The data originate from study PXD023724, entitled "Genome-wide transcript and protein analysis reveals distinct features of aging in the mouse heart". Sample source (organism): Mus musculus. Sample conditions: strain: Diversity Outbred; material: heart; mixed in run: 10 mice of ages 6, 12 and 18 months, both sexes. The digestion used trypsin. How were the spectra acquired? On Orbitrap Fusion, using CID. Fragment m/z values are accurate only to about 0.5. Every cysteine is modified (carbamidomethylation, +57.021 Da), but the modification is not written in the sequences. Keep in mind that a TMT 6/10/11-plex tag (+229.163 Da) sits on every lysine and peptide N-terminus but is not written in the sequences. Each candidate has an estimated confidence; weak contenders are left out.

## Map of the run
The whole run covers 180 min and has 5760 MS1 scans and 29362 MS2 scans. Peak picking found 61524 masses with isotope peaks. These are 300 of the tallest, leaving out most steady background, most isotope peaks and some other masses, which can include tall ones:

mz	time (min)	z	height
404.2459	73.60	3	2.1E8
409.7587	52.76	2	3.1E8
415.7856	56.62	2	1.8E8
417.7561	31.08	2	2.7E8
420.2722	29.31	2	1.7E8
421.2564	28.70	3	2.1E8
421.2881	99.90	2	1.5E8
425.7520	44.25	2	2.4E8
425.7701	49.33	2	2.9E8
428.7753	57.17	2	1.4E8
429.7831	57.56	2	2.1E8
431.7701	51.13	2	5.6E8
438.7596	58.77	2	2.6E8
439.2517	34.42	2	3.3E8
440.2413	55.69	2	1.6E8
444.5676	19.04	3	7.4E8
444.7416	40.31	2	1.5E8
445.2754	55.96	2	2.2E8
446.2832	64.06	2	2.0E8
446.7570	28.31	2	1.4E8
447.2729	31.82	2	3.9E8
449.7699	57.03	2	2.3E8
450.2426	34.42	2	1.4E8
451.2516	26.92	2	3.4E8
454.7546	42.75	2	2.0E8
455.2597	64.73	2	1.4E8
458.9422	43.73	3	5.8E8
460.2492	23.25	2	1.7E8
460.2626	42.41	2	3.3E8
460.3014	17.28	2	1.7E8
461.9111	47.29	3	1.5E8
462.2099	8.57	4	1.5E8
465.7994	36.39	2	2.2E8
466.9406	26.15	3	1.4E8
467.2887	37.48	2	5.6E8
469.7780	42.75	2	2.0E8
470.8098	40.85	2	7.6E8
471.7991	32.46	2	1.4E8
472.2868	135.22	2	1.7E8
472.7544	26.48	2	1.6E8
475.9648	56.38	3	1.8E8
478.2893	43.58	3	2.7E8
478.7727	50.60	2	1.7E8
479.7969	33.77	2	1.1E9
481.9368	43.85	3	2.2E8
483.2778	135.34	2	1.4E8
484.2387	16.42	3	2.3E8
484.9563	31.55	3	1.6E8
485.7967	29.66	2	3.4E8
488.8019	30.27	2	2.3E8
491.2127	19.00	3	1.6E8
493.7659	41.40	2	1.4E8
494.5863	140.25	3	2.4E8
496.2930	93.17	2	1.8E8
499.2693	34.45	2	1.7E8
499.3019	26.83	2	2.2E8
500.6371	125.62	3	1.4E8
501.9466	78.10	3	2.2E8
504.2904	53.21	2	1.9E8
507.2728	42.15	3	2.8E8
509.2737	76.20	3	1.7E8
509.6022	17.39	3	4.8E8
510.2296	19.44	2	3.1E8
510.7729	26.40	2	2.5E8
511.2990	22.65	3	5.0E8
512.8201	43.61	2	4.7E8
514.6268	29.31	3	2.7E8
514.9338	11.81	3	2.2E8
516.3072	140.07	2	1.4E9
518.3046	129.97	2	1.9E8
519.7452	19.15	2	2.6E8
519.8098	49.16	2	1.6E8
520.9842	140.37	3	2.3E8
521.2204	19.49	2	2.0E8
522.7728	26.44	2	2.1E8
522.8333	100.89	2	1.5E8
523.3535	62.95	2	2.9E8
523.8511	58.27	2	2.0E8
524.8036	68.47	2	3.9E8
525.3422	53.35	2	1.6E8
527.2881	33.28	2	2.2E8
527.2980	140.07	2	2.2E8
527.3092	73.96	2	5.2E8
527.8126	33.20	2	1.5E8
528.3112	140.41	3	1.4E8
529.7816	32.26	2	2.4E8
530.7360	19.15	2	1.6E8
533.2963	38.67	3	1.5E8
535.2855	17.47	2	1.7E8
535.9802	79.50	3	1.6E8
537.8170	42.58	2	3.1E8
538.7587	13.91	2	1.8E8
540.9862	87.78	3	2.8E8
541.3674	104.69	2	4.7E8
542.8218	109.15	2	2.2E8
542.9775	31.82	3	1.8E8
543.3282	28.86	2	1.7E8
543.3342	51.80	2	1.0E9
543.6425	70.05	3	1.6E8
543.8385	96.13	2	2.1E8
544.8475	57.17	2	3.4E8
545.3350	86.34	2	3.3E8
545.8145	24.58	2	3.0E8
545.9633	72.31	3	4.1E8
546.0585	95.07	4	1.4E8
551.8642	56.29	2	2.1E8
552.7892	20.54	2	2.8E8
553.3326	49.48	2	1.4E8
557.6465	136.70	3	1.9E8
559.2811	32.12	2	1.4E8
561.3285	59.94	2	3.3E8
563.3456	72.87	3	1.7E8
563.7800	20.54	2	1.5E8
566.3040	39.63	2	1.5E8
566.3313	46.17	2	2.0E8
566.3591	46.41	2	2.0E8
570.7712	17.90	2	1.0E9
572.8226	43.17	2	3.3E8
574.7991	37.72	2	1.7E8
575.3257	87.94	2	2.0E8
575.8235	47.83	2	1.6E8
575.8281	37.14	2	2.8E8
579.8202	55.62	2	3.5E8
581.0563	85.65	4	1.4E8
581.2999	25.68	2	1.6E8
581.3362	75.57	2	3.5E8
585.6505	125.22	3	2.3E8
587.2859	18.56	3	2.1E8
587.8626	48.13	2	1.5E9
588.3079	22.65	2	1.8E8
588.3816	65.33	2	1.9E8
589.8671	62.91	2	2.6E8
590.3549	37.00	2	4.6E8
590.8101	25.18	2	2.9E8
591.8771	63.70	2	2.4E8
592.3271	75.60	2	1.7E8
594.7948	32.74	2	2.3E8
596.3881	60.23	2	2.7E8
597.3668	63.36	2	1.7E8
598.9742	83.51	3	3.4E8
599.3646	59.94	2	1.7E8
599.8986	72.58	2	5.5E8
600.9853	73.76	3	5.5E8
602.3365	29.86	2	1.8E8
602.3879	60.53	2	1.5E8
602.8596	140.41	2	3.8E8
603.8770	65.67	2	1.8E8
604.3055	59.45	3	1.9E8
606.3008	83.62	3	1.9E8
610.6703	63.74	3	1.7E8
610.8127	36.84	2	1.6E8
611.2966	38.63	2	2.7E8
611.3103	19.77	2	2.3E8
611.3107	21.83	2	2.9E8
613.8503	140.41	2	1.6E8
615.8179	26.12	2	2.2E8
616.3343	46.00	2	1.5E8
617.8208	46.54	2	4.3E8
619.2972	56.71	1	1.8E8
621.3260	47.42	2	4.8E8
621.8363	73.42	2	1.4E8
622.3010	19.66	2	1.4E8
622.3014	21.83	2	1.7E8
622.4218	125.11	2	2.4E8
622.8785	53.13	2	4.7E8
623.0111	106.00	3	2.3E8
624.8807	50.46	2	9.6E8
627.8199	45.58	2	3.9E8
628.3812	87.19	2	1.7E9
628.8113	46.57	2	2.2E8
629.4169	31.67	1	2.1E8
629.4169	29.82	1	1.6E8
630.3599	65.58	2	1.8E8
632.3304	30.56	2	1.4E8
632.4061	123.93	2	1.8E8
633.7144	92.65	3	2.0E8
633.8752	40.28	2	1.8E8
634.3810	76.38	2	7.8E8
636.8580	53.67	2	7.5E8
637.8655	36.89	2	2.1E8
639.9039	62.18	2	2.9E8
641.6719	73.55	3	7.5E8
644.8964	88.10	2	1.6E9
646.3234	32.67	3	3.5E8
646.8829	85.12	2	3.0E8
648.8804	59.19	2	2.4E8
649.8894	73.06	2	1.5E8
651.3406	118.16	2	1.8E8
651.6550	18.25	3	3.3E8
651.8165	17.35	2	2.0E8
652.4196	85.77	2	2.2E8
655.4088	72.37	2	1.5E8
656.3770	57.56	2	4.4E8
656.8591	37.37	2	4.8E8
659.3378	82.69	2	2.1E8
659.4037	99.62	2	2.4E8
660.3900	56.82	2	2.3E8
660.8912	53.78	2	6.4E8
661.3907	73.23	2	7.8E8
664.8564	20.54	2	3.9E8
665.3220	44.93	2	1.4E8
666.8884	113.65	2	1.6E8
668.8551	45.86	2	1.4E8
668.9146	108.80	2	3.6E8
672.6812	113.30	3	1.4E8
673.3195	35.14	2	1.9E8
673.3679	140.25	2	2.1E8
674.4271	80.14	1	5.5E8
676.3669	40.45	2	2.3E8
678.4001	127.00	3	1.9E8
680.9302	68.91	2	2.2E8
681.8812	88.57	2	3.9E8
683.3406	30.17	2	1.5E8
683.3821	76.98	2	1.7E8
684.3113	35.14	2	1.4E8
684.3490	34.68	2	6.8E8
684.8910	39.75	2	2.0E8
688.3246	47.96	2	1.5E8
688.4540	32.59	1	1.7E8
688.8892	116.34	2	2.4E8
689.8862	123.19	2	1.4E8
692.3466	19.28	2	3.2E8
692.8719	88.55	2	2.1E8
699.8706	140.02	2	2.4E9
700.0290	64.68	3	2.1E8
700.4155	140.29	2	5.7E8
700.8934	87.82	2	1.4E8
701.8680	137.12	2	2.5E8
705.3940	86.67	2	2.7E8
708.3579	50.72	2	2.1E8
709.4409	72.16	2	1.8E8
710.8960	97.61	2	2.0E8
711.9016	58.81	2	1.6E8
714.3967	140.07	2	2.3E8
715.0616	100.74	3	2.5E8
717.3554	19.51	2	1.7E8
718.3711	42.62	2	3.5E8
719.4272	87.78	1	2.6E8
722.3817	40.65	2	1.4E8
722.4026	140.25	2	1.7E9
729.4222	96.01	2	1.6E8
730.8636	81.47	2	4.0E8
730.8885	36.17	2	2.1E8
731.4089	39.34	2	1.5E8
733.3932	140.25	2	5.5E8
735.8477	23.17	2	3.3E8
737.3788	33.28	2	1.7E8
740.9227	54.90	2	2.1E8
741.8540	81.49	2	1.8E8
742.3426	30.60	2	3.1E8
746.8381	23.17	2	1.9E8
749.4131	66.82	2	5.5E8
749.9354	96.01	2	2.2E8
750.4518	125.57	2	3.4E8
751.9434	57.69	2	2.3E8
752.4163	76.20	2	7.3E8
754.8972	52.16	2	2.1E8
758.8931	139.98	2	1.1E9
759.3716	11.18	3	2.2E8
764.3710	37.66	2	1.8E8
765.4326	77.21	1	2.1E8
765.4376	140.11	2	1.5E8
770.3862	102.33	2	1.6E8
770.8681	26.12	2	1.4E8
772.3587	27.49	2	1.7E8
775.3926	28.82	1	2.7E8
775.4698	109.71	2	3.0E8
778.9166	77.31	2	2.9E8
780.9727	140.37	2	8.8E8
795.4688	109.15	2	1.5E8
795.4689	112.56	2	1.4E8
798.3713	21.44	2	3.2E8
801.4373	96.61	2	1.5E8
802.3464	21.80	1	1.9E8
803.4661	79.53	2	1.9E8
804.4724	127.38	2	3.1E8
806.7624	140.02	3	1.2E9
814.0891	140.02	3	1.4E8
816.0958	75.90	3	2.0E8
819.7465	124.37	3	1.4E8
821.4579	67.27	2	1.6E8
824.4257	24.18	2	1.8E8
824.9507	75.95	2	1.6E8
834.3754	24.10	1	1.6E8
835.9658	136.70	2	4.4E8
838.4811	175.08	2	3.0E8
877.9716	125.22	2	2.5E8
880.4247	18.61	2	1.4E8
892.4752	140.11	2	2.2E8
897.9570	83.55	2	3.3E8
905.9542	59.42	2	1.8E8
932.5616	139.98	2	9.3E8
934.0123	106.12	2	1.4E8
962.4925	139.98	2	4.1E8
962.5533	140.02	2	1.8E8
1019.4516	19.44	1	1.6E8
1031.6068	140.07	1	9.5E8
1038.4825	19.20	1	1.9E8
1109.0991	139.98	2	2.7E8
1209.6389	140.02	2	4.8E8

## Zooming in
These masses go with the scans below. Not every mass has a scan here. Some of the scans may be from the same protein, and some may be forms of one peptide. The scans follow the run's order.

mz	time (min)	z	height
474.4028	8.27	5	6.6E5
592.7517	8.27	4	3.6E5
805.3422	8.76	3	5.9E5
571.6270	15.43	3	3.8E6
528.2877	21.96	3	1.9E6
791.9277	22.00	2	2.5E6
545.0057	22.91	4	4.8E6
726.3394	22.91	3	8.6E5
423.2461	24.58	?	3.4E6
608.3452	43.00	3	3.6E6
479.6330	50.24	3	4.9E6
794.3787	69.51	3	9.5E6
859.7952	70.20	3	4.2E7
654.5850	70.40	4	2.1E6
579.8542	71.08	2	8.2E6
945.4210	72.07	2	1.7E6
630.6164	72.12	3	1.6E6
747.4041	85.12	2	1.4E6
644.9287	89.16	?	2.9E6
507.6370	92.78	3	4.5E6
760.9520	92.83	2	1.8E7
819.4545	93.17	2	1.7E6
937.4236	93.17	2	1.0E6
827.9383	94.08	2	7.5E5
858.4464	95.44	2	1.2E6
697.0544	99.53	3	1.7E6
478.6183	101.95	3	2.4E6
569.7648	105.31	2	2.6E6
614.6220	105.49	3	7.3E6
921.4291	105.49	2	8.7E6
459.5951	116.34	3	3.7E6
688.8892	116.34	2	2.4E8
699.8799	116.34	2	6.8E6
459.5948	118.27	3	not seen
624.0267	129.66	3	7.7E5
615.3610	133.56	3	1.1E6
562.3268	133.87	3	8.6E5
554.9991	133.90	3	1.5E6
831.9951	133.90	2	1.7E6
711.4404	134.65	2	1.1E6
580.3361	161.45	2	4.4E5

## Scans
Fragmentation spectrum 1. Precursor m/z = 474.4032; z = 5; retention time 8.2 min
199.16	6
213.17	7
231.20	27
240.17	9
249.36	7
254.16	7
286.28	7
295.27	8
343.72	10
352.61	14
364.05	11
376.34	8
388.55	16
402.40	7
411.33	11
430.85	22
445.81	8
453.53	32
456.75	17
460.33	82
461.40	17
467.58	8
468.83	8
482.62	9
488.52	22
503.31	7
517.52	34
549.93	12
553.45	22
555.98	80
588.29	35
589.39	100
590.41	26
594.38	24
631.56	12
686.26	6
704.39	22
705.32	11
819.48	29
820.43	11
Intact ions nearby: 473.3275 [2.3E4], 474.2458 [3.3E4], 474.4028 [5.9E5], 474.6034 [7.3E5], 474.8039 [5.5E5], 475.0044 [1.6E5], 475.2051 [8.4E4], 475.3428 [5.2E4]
Candidate: DDEDDSEEDYHHVPSHGR
Confidence: 90%
Source protein: Histidine rich calcium binding protein (Hrc, G5E8J6)
Fragment ions:
- 295.27: b3^2
- 364.05: y9^3
- 402.40: y10^3
- 460.33: b2
- 461.40: b2 13C
- 488.52: y12^3
- 517.52: y13^3
- 553.45: y5
- 555.98: y14^3
- 589.39: b3
- 590.41: b3 13C
- 704.39: b4
- 705.32: b4 13C
- 819.48: b5
- 820.43: b5 13C

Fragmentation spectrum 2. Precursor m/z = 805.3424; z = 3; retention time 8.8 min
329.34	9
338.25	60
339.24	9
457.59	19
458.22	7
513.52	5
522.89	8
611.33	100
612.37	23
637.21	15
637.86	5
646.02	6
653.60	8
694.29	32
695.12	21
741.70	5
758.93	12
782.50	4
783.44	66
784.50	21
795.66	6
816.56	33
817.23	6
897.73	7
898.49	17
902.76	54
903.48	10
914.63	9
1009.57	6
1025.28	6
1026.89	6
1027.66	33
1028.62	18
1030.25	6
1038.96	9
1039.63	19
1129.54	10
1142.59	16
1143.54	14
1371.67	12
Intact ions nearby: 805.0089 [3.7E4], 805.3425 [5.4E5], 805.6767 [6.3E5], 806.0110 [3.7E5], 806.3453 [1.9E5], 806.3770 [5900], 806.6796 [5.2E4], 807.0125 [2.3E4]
Candidate: VQGREDENDDEDGDSGEYR
Confidence: 99%
Source protein: Histidine rich calcium binding protein (Hrc, G5E8J6)
Fragment ions:
- 329.34: b1
- 338.25: y2
- 611.33: y5
- 612.37: y5 13C
- 637.21: b9^2
- 694.29: b10^2
- 758.93: b11^2
- 782.50: b5-17
- 783.44: y7
- 784.50: y7 13C
- 816.56: b12^2
- 897.73: b6-17
- 898.49: y8
- 902.76: b14^2
- 914.63: b6
- 1009.57: y9-18
- 1027.66: y9
- 1028.62: y9 13C
- 1030.25: b17-18^2
- 1038.96: b17^2
- 1142.59: y10
- 1371.67: y12

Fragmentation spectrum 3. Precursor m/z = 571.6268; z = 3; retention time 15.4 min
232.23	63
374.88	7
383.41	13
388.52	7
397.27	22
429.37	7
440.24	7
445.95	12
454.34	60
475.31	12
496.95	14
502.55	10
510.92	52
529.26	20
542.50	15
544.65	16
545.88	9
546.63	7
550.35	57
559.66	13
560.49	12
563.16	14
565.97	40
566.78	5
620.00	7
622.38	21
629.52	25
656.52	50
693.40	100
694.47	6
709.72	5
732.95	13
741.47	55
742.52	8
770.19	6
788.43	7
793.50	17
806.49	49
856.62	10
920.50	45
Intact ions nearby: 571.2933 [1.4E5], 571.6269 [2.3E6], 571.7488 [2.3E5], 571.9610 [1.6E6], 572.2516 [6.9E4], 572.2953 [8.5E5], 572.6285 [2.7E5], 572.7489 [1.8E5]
Candidate: AQINHNIAM[Oxidation]QN[Deamidated]GR
Confidence: 99%
Source protein: Myozenin-2 (Myoz2, Q9JJW5)
Fragment ions:
- 232.23: y2
- 397.27: b5^2
- 429.37: b2
- 454.34: b6^2
- 475.31: y4
- 510.92: b7^2
- 529.26: y9^2
- 542.50: b3
- 565.97: precursor-18^3
- 620.00: b9^2
- 622.38: y5
- 656.52: b4
- 693.40: y6
- 694.47: y6 13C
- 741.47: b11^2
- 770.19: b12^2
- 793.50: b5
- 806.49: y7
- 920.50: y8

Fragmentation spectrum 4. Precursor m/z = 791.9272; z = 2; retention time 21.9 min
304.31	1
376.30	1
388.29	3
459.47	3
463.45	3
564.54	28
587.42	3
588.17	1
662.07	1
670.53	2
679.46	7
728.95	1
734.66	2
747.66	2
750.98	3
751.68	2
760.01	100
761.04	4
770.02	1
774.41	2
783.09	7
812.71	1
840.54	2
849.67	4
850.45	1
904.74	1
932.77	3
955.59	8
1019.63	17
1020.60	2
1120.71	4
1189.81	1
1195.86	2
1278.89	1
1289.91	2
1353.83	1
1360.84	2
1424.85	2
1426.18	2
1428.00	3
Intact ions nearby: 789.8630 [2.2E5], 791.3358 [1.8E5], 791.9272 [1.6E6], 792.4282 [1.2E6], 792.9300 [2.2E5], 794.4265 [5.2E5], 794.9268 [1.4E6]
Candidate: GTAQM[Oxidation]GIDTSK
Confidence: 99%
Source protein: Perilipin-4 (Plin4, O88492)
Fragment ions:
- 388.29: b2
- 459.47: b3
- 463.45: y2
- 564.54: y3
- 587.42: b4
- 679.46: y4
- 774.41: b6-17
- 783.09: precursor-18^2
- 849.67: y6
- 1019.63: b8
- 1020.60: b8 13C
- 1120.71: b9
- 1195.86: y9

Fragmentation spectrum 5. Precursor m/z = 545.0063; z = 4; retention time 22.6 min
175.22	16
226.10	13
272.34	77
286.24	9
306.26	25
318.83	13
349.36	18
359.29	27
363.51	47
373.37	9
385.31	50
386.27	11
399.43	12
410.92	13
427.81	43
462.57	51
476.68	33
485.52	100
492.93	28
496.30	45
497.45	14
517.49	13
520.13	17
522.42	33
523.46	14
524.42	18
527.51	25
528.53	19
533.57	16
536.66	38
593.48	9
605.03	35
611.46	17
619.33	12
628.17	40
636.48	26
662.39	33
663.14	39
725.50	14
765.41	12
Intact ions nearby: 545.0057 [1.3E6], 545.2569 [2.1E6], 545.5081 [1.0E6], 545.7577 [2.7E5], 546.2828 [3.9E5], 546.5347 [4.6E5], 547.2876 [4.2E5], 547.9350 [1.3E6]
Candidate: EHDNEDLGDSAENHLPR
Confidence: 99%
Source protein: Histidine rich calcium binding protein (Hrc, G5E8J6)
Fragment ions:
- 175.22: y1
- 272.34: y2
- 306.26: b3^2
- 318.83: y5^2
- 359.29: b1
- 363.51: b4^2
- 385.31: y3
- 386.27: y3 13C
- 427.81: b5^2
- 462.57: y8^2
- 485.52: b6^2
- 496.30: b2
- 497.45: b2 13C
- 520.13: y9^2
- 522.42: y4
- 523.46: y4 13C
- 605.03: y11^2
- 611.46: b3
- 628.17: b9^2
- 636.48: y5
- 662.39: y12^2
- 725.50: b4
- 765.41: y6

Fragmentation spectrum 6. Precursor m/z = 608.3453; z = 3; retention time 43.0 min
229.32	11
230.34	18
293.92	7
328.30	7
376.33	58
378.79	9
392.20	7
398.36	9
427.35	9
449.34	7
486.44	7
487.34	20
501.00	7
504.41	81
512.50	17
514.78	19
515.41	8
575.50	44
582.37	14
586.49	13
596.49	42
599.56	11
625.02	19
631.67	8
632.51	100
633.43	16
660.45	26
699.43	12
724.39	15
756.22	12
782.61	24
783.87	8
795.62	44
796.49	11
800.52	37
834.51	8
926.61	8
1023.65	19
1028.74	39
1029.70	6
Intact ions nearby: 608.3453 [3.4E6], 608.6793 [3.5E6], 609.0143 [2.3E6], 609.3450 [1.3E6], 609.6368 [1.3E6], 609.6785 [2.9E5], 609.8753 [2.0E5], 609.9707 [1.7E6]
Candidate: RAEITPMYGAQK
Confidence: 99%
Source protein: Growth hormone-inducible transmembrane protein (Ghitm, Q91VC9)
Fragment ions:
- 229.32: b2^2
- 293.92: b3^2
- 376.33: y1
- 398.36: y5^2
- 449.34: b6^2
- 486.44: y2-18
- 487.34: y2-17
- 504.41: y2
- 512.50: y7^2
- 514.78: b7^2
- 575.50: y3
- 586.49: b3
- 596.49: b8^2
- 625.02: b9^2
- 632.51: y4
- 633.43: y4 13C
- 660.45: b10^2
- 699.43: b4
- 724.39: b11^2
- 782.61: b5-18
- 795.62: y5
- 796.49: y5 13C
- 800.52: b5
- 926.61: y6
- 1023.65: y7
- 1028.74: b7
- 1029.70: b7 13C

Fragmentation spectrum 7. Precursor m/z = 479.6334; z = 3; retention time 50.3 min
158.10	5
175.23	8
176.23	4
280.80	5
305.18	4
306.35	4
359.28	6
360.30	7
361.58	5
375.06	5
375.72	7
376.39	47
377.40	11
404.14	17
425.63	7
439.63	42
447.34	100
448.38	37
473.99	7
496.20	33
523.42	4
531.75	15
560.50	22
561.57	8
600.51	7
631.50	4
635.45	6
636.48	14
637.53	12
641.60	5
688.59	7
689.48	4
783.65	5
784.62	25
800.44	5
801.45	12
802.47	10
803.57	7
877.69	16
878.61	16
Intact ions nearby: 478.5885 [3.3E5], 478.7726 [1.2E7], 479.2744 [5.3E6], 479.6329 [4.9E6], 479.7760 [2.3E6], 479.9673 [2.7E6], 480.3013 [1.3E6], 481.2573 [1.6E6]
Candidate: SAALFSAIAK
Confidence: 99%
Source protein: Tripartite motif-containing protein 42 (Trim42, Q9D2H5)
Fragment ions:
- 280.80: y3^2
- 376.39: y1
- 377.40: y1 13C
- 404.14: b6^2
- 439.63: b7^2
- 447.34: y2
- 448.38: y2 13C
- 473.99: precursor-18^3
- 496.20: b8^2
- 531.75: b9^2
- 560.50: y3
- 561.57: y3 13C
- 631.50: y4
- 877.69: b7

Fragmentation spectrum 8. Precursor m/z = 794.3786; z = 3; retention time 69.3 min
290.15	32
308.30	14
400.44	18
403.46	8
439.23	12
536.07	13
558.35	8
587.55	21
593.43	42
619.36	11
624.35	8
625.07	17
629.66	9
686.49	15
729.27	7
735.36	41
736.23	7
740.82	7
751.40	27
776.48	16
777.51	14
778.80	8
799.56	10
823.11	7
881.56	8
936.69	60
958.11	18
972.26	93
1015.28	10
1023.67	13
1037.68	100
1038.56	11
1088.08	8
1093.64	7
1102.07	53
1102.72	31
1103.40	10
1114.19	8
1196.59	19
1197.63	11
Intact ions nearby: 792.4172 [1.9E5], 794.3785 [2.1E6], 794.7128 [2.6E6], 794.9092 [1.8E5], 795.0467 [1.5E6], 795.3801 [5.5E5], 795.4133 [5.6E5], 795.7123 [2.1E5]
Candidate: KPDRDDWESGLNAMEC
Confidence: 99%
Source protein: Ferritin heavy chain (Fth1, P09528)
Fragment ions:
- 290.15: y2-18
- 308.30: y2
- 400.44: b3^2
- 439.23: y3
- 536.07: b5^2
- 587.55: b1
- 593.43: b6^2
- 624.35: y5
- 625.07: b12^3
- 735.36: b15^3
- 776.48: y7-18
- 799.56: b3
- 823.11: b10^2
- 881.56: y8
- 936.69: b12^2
- 972.26: b13^2
- 1037.68: b14^2
- 1102.07: b15^2
- 1196.59: y10
- 1197.63: y10 13C

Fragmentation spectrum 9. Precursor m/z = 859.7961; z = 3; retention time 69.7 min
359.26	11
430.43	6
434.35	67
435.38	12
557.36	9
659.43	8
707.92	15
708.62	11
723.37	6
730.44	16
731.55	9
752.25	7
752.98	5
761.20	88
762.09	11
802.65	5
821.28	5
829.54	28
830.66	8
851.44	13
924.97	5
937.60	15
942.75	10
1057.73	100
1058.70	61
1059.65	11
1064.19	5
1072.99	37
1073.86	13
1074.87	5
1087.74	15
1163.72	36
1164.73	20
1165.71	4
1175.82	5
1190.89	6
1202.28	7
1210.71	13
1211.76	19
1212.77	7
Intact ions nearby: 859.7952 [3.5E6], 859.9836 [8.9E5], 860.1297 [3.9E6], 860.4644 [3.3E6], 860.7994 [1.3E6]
Candidate: EATQAVLDKPETLSSDASTR
Confidence: 99%
Source protein: Very long-chain specific acyl-CoA dehydrogenase, mitochondrial (Acadvl, P50544)
Fragment ions:
- 359.26: b1
- 430.43: b2
- 434.35: y4
- 435.38: y4 13C
- 659.43: b4
- 707.92: b9^2
- 723.37: y7
- 730.44: b5
- 731.55: b5 13C
- 752.25: y12-18^2
- 761.20: y12^2
- 821.28: b11^2
- 829.54: b6
- 830.66: b6 13C
- 924.97: y15^2
- 937.60: y9
- 942.75: b7
- 1057.73: b8
- 1058.70: b8 13C
- 1072.99: b16^2
- 1163.72: y11
- 1164.73: y11 13C
- 1202.28: b19^2

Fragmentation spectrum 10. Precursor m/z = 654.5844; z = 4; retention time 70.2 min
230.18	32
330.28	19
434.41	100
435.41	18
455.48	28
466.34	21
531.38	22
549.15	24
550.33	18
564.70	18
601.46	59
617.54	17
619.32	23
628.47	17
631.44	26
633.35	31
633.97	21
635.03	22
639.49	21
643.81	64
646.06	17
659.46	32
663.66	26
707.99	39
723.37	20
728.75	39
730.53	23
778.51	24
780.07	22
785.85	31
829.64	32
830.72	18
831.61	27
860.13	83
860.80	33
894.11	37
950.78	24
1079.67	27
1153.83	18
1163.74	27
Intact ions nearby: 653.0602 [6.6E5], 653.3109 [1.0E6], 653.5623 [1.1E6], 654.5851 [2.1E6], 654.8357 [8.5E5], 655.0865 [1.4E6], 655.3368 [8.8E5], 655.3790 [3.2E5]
Candidate: EATQAVLDKPETLSSDASTR with a calcium ion in place of two protons (+37.947 Da) (unlocalised)
Confidence: 40%
Source protein: Very long-chain specific acyl-CoA dehydrogenase, mitochondrial (Acadvl, P50544), if the peptide is right
Fragment ions:
- 434.41: y4
- 435.41: y4 13C
- 531.38: b3
- 549.15: y5
- 601.46: y11^2
- 619.32: y6-17
- 631.44: a4
- 659.46: b4
- 707.99: b9^2
- 723.37: y7
- 730.53: b5
- 780.07: y12^2
- 829.64: b6
- 830.72: b6 13C
- 894.11: y14^2

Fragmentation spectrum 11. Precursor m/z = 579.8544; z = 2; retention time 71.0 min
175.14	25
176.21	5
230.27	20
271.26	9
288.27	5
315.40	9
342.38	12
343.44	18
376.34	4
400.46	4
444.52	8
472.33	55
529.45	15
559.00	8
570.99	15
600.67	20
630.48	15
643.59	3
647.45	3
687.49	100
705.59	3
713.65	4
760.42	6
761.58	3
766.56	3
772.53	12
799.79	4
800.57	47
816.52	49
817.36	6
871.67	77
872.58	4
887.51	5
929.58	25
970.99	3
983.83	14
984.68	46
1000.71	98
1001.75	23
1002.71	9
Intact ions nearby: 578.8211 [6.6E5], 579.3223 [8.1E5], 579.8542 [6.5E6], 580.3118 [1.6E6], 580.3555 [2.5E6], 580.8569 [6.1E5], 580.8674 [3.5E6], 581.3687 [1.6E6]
Candidate: LESAGIALR
Confidence: 98%
Source protein: Thioredoxin-dependent peroxide reductase, mitochondrial (Prdx3, P20108)
Fragment ions:
- 175.14: y1
- 271.26: y2-17
- 288.27: y2
- 315.40: a1
- 342.38: y3-17
- 343.44: b1
- 444.52: a2
- 472.33: y4 or b2
- 529.45: y5
- 570.99: precursor-18^2
- 600.67: y6
- 630.48: b4
- 687.49: y7
- 772.53: a6
- 800.57: b6
- 816.52: y8
- 817.36: y8 13C
- 871.67: b7
- 872.58: b7 13C
- 984.68: b8

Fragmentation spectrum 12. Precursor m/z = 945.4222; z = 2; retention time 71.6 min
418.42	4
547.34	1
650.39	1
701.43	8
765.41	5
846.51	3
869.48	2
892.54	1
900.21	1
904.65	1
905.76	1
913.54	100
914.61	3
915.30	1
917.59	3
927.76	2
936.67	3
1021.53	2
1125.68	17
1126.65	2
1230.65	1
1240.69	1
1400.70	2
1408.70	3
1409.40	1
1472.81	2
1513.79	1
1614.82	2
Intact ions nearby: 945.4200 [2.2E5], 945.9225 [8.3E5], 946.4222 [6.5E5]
Candidate: M[Oxidation]LCDSW[Dioxidation]CIEAATR
Confidence: 90%
Source protein: Very long-chain specific acyl-CoA dehydrogenase, mitochondrial (Acadvl, P50544)
Fragment ions:
- 418.42: y4
- 547.34: y5
- 765.41: b4
- 936.67: precursor-18^2
- 1021.53: y8-17
- 1125.68: y9
- 1126.65: y9 13C
- 1230.65: b7
- 1472.81: b9
- 1614.82: b11

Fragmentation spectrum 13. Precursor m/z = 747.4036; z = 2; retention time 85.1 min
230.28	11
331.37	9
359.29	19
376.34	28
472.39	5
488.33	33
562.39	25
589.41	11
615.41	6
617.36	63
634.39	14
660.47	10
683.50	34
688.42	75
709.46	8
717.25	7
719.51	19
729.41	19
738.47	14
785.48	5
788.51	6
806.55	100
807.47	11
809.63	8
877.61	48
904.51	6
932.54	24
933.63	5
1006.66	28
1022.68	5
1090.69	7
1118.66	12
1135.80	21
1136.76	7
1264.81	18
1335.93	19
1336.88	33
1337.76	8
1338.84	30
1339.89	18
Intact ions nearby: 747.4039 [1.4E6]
Candidate: EEEAPFWK
Confidence: 99%
Source protein: Uncharacterized protein C1orf198 homolog (Q8C3W1)
Fragment ions:
- 331.37: a1
- 359.29: b1
- 376.34: y1
- 488.33: b2
- 562.39: y2
- 589.41: a3
- 617.36: b3
- 660.47: a4
- 688.42: b4
- 709.46: y3
- 738.47: precursor-18^2
- 785.48: b5
- 788.51: y4-18
- 806.55: y4
- 807.47: y4 13C
- 877.61: y5
- 904.51: a6
- 932.54: b6
- 933.63: b6 13C
- 1006.66: y6
- 1090.69: a7
- 1118.66: b7 or y7-17
- 1135.80: y7
- 1136.76: y7 13C

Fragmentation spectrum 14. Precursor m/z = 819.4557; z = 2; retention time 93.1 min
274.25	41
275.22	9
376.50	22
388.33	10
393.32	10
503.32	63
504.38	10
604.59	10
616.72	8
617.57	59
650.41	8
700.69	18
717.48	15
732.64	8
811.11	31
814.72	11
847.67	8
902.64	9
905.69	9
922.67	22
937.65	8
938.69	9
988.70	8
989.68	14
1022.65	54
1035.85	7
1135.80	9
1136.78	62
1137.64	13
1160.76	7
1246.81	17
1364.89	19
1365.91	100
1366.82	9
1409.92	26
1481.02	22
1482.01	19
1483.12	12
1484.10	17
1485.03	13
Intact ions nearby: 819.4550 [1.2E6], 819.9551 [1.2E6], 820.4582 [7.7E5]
Candidate: YGTVSSIAQLDVR
Confidence: 99%
Source protein: Myopalladin (Mypn, Q5DTJ9)
Fragment ions:
- 274.25: y2
- 393.32: b1
- 650.41: b4
- 814.72: y7
- 937.65: b7
- 988.70: y9
- 1136.78: b9
- 1137.64: b9 13C
- 1364.89: b11

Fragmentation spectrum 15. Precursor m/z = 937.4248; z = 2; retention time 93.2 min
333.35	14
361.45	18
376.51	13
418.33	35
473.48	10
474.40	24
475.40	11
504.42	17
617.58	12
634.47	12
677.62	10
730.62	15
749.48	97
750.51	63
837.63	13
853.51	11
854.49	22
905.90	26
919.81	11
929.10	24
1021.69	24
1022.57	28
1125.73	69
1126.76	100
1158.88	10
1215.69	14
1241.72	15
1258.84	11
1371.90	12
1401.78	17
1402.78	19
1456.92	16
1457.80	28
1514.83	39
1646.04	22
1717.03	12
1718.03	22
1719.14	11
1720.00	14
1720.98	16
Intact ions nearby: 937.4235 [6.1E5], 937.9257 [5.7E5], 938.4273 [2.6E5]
Candidate: no confident match

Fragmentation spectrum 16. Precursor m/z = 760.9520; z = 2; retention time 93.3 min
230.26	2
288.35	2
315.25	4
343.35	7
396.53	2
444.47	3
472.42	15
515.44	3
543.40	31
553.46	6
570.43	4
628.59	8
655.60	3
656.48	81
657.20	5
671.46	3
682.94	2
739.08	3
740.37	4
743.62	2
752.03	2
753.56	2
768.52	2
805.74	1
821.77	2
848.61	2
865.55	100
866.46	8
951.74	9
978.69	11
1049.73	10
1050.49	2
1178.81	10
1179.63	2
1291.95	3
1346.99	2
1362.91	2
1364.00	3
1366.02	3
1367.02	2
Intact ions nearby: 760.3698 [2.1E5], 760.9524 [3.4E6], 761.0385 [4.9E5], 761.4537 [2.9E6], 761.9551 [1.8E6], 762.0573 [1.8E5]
Candidate: LEALPPTPGQLR
Confidence: 99%
Source protein: Transmembrane protein 65 (Tmem65, Q4VAE3)
Fragment ions:
- 288.35: y2
- 315.25: a1
- 343.35: b1
- 444.47: a2
- 472.42: b2
- 515.44: a3
- 543.40: b3
- 553.46: y5-17
- 570.43: y5
- 628.59: a4
- 656.48: b4
- 671.46: y6
- 752.03: precursor-18^2
- 753.56: b5
- 768.52: y7
- 848.61: y8-17
- 865.55: y8
- 866.46: y8 13C
- 951.74: b7
- 978.69: y9
- 1049.73: y10
- 1178.81: y11
- 1179.63: y11 13C
- 1346.99: b11

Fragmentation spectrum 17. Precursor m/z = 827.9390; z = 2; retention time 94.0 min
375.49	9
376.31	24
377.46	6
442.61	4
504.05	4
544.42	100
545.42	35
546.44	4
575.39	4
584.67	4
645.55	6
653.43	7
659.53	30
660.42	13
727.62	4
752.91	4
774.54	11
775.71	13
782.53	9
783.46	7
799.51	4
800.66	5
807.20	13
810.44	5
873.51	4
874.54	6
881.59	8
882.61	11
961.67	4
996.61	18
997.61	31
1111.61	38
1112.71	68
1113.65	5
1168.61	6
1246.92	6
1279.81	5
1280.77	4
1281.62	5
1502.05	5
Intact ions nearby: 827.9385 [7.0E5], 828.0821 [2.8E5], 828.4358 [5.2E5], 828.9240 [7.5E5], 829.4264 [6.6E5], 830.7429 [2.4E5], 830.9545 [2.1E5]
Candidate: FFEEVN[Deamidated]DPAK
Confidence: 99%
Source protein: Very long-chain specific acyl-CoA dehydrogenase, mitochondrial (Acadvl, P50544)
Fragment ions:
- 376.31: y1
- 544.42: y3
- 545.42: y3 13C
- 653.43: b3
- 659.53: y4
- 660.42: y4 13C
- 774.54: y5
- 782.53: b4
- 873.51: y6
- 881.59: b5
- 996.61: b6
- 1111.61: b7
- 1279.81: b9
- 1280.77: b9 13C

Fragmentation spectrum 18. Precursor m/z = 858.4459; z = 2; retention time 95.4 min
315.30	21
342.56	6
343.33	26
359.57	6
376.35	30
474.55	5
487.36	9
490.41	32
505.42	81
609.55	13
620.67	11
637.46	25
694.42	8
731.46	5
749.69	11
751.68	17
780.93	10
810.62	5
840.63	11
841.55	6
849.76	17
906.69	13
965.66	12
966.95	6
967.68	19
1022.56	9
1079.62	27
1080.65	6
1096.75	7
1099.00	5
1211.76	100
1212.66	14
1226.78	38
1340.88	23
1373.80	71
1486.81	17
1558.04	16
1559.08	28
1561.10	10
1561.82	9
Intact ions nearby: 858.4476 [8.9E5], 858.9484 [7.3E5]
Candidate: IFFGGSEEDEK
Confidence: 99%
Source protein: Transmembrane protein 65 (Tmem65, Q4VAE3)
Fragment ions:
- 315.30: a1
- 343.33: b1
- 359.57: y1-17
- 376.35: y1
- 474.55: y6-18^2
- 487.36: y2-18
- 490.41: b2
- 505.42: y2
- 609.55: a3
- 620.67: y3
- 637.46: b3
- 694.42: b4
- 731.46: y4-18
- 749.69: y4
- 751.68: b5
- 810.62: a6
- 849.76: precursor-18^2
- 965.66: y6
- 967.68: b7
- 1022.56: y7
- 1079.62: y8
- 1080.65: y8 13C
- 1096.75: b8
- 1211.76: b9
- 1212.66: b9 13C
- 1226.78: y9
- 1340.88: b10
- 1373.80: y10

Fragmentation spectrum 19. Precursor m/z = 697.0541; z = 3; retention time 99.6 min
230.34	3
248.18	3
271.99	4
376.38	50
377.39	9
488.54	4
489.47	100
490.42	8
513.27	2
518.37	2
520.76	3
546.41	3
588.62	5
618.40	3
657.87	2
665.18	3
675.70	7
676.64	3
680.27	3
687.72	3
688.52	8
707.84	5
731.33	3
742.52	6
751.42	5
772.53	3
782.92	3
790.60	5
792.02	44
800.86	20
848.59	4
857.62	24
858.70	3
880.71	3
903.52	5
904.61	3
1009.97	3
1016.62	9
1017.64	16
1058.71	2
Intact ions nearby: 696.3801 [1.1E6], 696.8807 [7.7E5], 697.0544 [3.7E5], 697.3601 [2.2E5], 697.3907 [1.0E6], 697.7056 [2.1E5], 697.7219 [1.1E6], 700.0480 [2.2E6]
Candidate: DLQQQSEQLDSVLK
Confidence: 99%
Source protein: Synaptosomal-associated protein 47 (Snap47, Q8R570)
Fragment ions:
- 376.38: y1
- 377.39: y1 13C
- 489.47: y2
- 490.42: y2 13C
- 588.62: y3
- 675.70: y4
- 676.64: y4 13C
- 688.52: y10^2
- 742.52: b11-18^2
- 751.42: b11^2
- 772.53: y5-18
- 790.60: y5
- 792.02: b12-18^2
- 800.86: b12^2
- 848.59: b13-18^2
- 857.62: b13^2
- 903.52: y6
- 904.61: y6 13C
- 1058.71: b7

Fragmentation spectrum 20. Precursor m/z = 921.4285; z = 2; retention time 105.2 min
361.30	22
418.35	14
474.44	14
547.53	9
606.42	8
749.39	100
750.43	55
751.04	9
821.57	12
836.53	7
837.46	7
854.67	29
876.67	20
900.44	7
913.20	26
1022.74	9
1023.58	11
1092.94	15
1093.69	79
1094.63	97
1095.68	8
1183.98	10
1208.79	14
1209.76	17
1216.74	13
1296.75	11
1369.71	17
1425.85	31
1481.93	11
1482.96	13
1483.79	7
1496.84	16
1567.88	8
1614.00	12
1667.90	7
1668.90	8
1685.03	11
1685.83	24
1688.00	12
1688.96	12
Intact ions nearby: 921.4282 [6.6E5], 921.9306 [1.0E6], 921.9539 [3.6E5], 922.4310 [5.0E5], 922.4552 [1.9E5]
Candidate: MLCDSWCIEAATR
Confidence: 99%
Source protein: Very long-chain specific acyl-CoA dehydrogenase, mitochondrial (Acadvl, P50544)
Fragment ions:
- 361.30: b1
- 418.35: y4
- 474.44: b2
- 547.53: y5 or y9^2
- 606.42: a3
- 749.39: b4
- 750.43: b4 13C
- 836.53: b5
- 1022.74: b6
- 1093.69: y9
- 1208.79: y10
- 1481.93: y12
- 1667.90: b12
- 1668.90: b12 13C

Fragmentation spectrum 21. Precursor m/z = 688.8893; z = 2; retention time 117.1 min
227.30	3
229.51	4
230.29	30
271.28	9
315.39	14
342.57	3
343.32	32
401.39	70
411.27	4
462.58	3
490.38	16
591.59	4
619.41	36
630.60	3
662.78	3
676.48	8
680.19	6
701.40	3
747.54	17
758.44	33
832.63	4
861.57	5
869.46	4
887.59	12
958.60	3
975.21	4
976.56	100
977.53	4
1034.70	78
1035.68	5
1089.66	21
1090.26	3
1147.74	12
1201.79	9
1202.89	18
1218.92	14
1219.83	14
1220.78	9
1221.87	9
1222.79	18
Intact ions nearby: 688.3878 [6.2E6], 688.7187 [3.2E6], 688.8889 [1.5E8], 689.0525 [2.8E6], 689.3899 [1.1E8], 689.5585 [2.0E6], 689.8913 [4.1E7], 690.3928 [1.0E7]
Candidate: IFEGANDILR
Confidence: 99%
Source protein: Very long-chain specific acyl-CoA dehydrogenase, mitochondrial (Acadvl, P50544)
Fragment ions:
- 271.28: y2-17
- 315.39: a1
- 343.32: b1
- 401.39: y3
- 490.38: b2
- 591.59: a3
- 619.41: b3
- 676.48: b4
- 680.19: precursor-18^2
- 701.40: y6
- 747.54: b5
- 758.44: y7
- 861.57: b6
- 869.46: y8-18
- 887.59: y8
- 958.60: b7-18
- 976.56: b7
- 977.53: b7 13C
- 1034.70: y9
- 1035.68: y9 13C
- 1089.66: b8
- 1202.89: b9

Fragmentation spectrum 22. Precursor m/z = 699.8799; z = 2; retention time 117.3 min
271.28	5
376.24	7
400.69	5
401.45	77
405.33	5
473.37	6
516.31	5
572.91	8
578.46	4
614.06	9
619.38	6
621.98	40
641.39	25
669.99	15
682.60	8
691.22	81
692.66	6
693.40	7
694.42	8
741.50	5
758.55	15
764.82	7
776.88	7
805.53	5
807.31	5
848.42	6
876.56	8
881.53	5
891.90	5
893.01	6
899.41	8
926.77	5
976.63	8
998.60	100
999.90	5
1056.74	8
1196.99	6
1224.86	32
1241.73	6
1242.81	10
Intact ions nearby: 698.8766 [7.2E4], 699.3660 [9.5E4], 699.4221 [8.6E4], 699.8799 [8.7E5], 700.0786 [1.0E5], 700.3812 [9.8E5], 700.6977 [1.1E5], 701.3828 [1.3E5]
Compared with scan 21, the neutral mass is about 21.98 Da heavier. Shared peaks include that scan's y3 and y7. Shifted by that mass: that scan's b3 to 641.39, b7 to 998.60, b9 to 1224.86, y9 to 1056.74.
Candidate: IFEGANDILR with a sodium ion in place of a proton (+21.982 Da); the site is not settled
Confidence: 90%
Source protein: Very long-chain specific acyl-CoA dehydrogenase, mitochondrial (Acadvl, P50544)
Fragment ions:
- 271.28: y2-17
- 401.45: y3
- 516.31: y4
- 641.39: b3
- 691.22: precursor-18^2
- 758.55: y7
- 998.60: b7
- 1056.74: y9
- 1224.86: b9

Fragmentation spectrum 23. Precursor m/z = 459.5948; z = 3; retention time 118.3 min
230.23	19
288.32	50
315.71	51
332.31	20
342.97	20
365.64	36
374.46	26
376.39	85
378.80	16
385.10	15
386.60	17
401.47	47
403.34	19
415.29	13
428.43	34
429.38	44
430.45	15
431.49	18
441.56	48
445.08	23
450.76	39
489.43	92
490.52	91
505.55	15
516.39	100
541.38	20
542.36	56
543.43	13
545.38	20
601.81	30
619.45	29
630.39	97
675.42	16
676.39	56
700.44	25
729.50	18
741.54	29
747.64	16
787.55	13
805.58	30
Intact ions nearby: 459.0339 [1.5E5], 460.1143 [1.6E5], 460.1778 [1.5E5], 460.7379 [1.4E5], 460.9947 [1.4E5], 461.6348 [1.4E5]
The same neutral mass as scan 21, at another charge. Recurring here: scan 21's b3, b4, b5 and y3.
Candidate: IFEGANDILR
Confidence: 99%
Source protein: Very long-chain specific acyl-CoA dehydrogenase, mitochondrial (Acadvl, P50544)
Fragment ions:
- 288.32: y2
- 315.71: y5^2
- 374.46: b5^2
- 401.47: y3
- 431.49: b6^2
- 516.39: y4
- 545.38: b8^2
- 601.81: b9^2
- 619.45: b3
- 630.39: y5
- 676.39: b4
- 729.50: b5-18
- 747.64: b5

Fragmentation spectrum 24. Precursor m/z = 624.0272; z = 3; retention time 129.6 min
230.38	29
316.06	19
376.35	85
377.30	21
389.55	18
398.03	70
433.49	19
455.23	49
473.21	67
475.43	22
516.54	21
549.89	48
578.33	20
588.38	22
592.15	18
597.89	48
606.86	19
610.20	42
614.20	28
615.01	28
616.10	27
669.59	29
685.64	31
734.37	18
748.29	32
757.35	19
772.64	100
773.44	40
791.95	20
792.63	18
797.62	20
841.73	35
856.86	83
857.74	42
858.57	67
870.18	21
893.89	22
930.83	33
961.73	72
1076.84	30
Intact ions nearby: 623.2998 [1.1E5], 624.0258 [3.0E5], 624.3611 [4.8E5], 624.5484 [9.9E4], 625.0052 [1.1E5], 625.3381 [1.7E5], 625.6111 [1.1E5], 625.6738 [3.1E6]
Candidate: GGLIVYEDSPLVK, carrying a sodium ion in place of a proton (+21.982 Da) at an undetermined site
Confidence: 90%
Source protein: von Willebrand factor A domain-containing protein 8 (Vwa8, Q8CC88)
Fragment ions:
- 376.35: y1
- 377.30: y1 13C
- 455.23: y6^2
- 475.43: y2
- 549.89: b8^2
- 669.59: b5
- 685.64: y4
- 748.29: b12^2
- 772.64: y5
- 773.44: y5 13C
- 792.63: y12^2
- 961.73: b7

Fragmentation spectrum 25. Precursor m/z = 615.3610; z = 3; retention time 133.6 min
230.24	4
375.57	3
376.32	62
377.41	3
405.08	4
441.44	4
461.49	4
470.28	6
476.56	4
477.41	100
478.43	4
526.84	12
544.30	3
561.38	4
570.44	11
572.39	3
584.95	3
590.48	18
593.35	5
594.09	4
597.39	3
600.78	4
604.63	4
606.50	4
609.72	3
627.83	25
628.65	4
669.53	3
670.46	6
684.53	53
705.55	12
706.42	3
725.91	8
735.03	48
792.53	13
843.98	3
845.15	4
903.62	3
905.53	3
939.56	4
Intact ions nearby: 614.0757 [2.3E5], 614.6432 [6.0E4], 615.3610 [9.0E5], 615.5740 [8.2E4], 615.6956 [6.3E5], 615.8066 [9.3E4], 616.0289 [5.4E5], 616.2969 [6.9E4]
Candidate: HMNITLLSDITK
Confidence: 99%
Source protein: Thioredoxin-dependent peroxide reductase, mitochondrial (Prdx3, P20108)
Fragment ions:
- 376.32: y1
- 377.41: y1 13C
- 477.41: y2
- 478.43: y2 13C
- 526.84: b7^2
- 561.38: b8-18^2
- 570.44: b8^2
- 572.39: y3-18
- 590.48: y3
- 627.83: b9^2
- 684.53: b10^2
- 705.55: y4
- 706.42: y4 13C
- 735.03: b11^2
- 792.53: y5
- 905.53: y6
- 939.56: b6

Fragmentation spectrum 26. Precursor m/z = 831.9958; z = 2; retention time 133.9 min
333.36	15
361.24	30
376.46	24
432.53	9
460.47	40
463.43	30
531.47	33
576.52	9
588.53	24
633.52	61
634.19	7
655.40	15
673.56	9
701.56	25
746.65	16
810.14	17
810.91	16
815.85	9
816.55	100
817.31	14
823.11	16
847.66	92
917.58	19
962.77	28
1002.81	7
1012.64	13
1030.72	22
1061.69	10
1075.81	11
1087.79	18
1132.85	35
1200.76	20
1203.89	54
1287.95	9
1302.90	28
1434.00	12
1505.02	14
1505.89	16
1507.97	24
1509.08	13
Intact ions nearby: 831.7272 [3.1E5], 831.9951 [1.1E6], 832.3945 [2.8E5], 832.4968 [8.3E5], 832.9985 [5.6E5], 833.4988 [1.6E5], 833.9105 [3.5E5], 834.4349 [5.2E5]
Candidate: MVAGLDTIGLSK
Confidence: 99%
Source protein: Leucine-rich PPR motif-containing protein, mitochondrial (Lrpprc, Q6PB66)
Fragment ions:
- 333.36: a1
- 361.24: b1
- 376.46: y1
- 432.53: a2
- 460.47: b2
- 463.43: y2
- 531.47: b3
- 576.52: y3
- 588.53: b4
- 633.52: y4
- 673.56: a5
- 701.56: b5
- 746.65: y5
- 816.55: b6
- 823.11: precursor-18^2
- 847.66: y6
- 917.58: b7
- 962.77: y7
- 1002.81: a8
- 1012.64: b8-18
- 1030.72: b8
- 1075.81: y8
- 1087.79: b9
- 1132.85: y9
- 1200.76: b10
- 1203.89: y10
- 1287.95: b11
- 1302.90: y11

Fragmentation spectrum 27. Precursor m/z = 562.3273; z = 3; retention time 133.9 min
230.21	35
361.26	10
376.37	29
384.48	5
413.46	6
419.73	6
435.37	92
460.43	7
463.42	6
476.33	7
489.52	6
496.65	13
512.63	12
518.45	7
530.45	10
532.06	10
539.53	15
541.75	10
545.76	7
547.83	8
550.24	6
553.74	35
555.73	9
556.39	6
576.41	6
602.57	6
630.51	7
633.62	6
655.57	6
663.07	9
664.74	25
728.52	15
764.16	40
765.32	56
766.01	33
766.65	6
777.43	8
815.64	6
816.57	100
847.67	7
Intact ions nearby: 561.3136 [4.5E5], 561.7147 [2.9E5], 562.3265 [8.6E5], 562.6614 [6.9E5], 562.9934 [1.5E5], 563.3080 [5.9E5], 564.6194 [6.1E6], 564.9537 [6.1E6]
Candidate: no peptide assigned

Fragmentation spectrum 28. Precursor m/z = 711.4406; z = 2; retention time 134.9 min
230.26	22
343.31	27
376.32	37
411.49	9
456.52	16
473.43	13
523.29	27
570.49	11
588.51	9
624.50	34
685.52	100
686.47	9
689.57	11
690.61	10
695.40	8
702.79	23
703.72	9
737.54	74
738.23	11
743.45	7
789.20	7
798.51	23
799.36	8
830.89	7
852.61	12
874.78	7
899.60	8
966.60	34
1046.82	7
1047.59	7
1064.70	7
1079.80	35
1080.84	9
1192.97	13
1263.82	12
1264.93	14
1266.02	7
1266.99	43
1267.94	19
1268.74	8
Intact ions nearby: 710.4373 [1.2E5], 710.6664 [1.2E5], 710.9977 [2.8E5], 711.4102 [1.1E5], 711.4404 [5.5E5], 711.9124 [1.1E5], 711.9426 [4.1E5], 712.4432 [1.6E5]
Candidate: LINDITFK
Confidence: 99%
Source protein: Apolipoprotein B-100 (Apob, E9Q414)
Fragment ions:
- 343.31: b1
- 376.32: y1
- 456.52: b2
- 523.29: y2
- 570.49: b3
- 624.50: y3
- 685.52: b4
- 686.47: b4 13C
- 702.79: precursor-18^2
- 737.54: y4
- 798.51: b5
- 799.36: b5 13C
- 852.61: y5
- 899.60: b6
- 966.60: y6
- 1046.82: b7
- 1079.80: y7
- 1080.84: y7 13C

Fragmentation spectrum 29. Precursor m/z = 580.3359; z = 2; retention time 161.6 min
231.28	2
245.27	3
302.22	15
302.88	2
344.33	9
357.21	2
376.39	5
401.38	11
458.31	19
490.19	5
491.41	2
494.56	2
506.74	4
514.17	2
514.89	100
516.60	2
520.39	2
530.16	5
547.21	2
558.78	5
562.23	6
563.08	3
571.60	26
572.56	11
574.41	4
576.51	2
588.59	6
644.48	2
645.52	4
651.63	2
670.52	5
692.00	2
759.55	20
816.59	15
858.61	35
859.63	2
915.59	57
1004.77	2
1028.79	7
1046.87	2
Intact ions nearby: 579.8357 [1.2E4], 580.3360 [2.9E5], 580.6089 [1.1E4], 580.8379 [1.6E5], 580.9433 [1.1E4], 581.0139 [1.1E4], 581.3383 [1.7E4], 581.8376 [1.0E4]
Candidate: NPFGNVGLL
Confidence: 99%
Source protein: Very long-chain specific acyl-CoA dehydrogenase, mitochondrial (Acadvl, P50544)
Fragment ions:
- 245.27: y2
- 302.22: y3
- 344.33: b1
- 401.38: y4
- 571.60: precursor-18^2
- 588.59: b3
- 645.52: b4
- 759.55: b5
- 816.59: y8
- 858.61: b6
- 859.63: b6 13C
- 915.59: b7
- 1028.79: b8

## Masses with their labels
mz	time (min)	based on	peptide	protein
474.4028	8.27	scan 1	DDEDDSEEDYHHVPSHGR	Hrc
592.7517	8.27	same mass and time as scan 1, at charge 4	DDEDDSEEDYHHVPSHGR	Hrc
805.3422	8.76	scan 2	VQGREDENDDEDGDSGEYR	Hrc
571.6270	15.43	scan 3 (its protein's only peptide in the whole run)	AQINHNIAM[Oxidation]QN[Deamidated]GR	Myoz2 (rests on one peptide)
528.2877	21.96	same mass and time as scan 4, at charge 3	GTAQM[Oxidation]GIDTSK	Plin4
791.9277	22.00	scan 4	GTAQM[Oxidation]GIDTSK	Plin4
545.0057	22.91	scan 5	EHDNEDLGDSAENHLPR	Hrc
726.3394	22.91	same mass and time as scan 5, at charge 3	EHDNEDLGDSAENHLPR	Hrc
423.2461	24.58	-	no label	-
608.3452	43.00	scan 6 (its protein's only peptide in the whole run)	RAEITPMYGAQK	Ghitm (rests on one peptide)
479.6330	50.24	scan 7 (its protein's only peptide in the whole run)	SAALFSAIAK	Trim42 (rests on one peptide)
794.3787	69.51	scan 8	KPDRDDWESGLNAMEC	Fth1
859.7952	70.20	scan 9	EATQAVLDKPETLSSDASTR	Acadvl
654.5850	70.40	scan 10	EATQAVLDKPETLSSDASTR plus a calcium ion in place of two protons (+37.947 Da), site not determined (only a guess)	Acadvl, if the peptide is right
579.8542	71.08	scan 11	LESAGIALR	Prdx3
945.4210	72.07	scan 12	M[Oxidation]LCDSW[Dioxidation]CIEAATR	Acadvl
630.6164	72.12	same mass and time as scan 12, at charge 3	M[Oxidation]LCDSW[Dioxidation]CIEAATR	Acadvl
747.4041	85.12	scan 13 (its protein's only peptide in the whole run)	EEEAPFWK	Uncharacterized protein C1orf198 homolog (Q8C3W1) (rests on one peptide)
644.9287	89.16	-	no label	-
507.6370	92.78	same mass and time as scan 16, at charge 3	LEALPPTPGQLR	Tmem65
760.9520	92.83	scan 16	LEALPPTPGQLR	Tmem65
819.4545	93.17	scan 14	YGTVSSIAQLDVR	Mypn
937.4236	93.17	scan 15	no label	-
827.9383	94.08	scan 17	FFEEVN[Deamidated]DPAK	Acadvl
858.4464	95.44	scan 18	IFFGGSEEDEK	Tmem65
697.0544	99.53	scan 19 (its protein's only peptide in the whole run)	DLQQQSEQLDSVLK	Snap47 (rests on one peptide)
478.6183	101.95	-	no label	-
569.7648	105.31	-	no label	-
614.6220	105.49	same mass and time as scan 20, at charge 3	MLCDSWCIEAATR	Acadvl
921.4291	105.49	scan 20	MLCDSWCIEAATR	Acadvl
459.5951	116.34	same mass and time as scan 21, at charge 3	IFEGANDILR	Acadvl
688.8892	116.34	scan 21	IFEGANDILR	Acadvl
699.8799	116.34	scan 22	IFEGANDILR plus a sodium ion in place of a proton (+21.982 Da), site not determined	Acadvl
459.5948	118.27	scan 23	IFEGANDILR	Acadvl
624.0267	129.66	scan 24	GGLIVYEDSPLVK + a sodium ion in place of a proton (+21.982 Da) (site open)	Vwa8
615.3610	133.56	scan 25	HMNITLLSDITK	Prdx3
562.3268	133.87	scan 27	no label	-
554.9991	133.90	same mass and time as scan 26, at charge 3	MVAGLDTIGLSK	Lrpprc
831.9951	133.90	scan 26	MVAGLDTIGLSK	Lrpprc
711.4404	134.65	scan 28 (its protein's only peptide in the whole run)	LINDITFK	Apob (rests on one peptide)
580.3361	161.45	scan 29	NPFGNVGLL	Acadvl

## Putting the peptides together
- Scans 1, 2 and 5: 3 peptides of Histidine rich calcium binding protein (Hrc, G5E8J6). These scans cover residues 120-136, 258-276 and 371-388 of its 738 residues.
- Scans 9, 12, 17, 20, 21, 22, 23 and 29: 5 peptides of Very long-chain specific acyl-CoA dehydrogenase, mitochondrial (Acadvl, P50544). These scans cover residues 44-63, 113-122, 461-470, 494-502 and 602-614 of its 656 residues. Scan 10 may belong here too.
- Scans 11 and 25: 2 peptides of Thioredoxin-dependent peroxide reductase, mitochondrial (Prdx3, P20108). These scans cover residues 156-167 and 177-185 of its 257 residues.
- Scans 16 and 18: 2 peptides of Transmembrane protein 65 (Tmem65, Q4VAE3). These scans cover residues 98-109 and 219-229 of its 234 residues.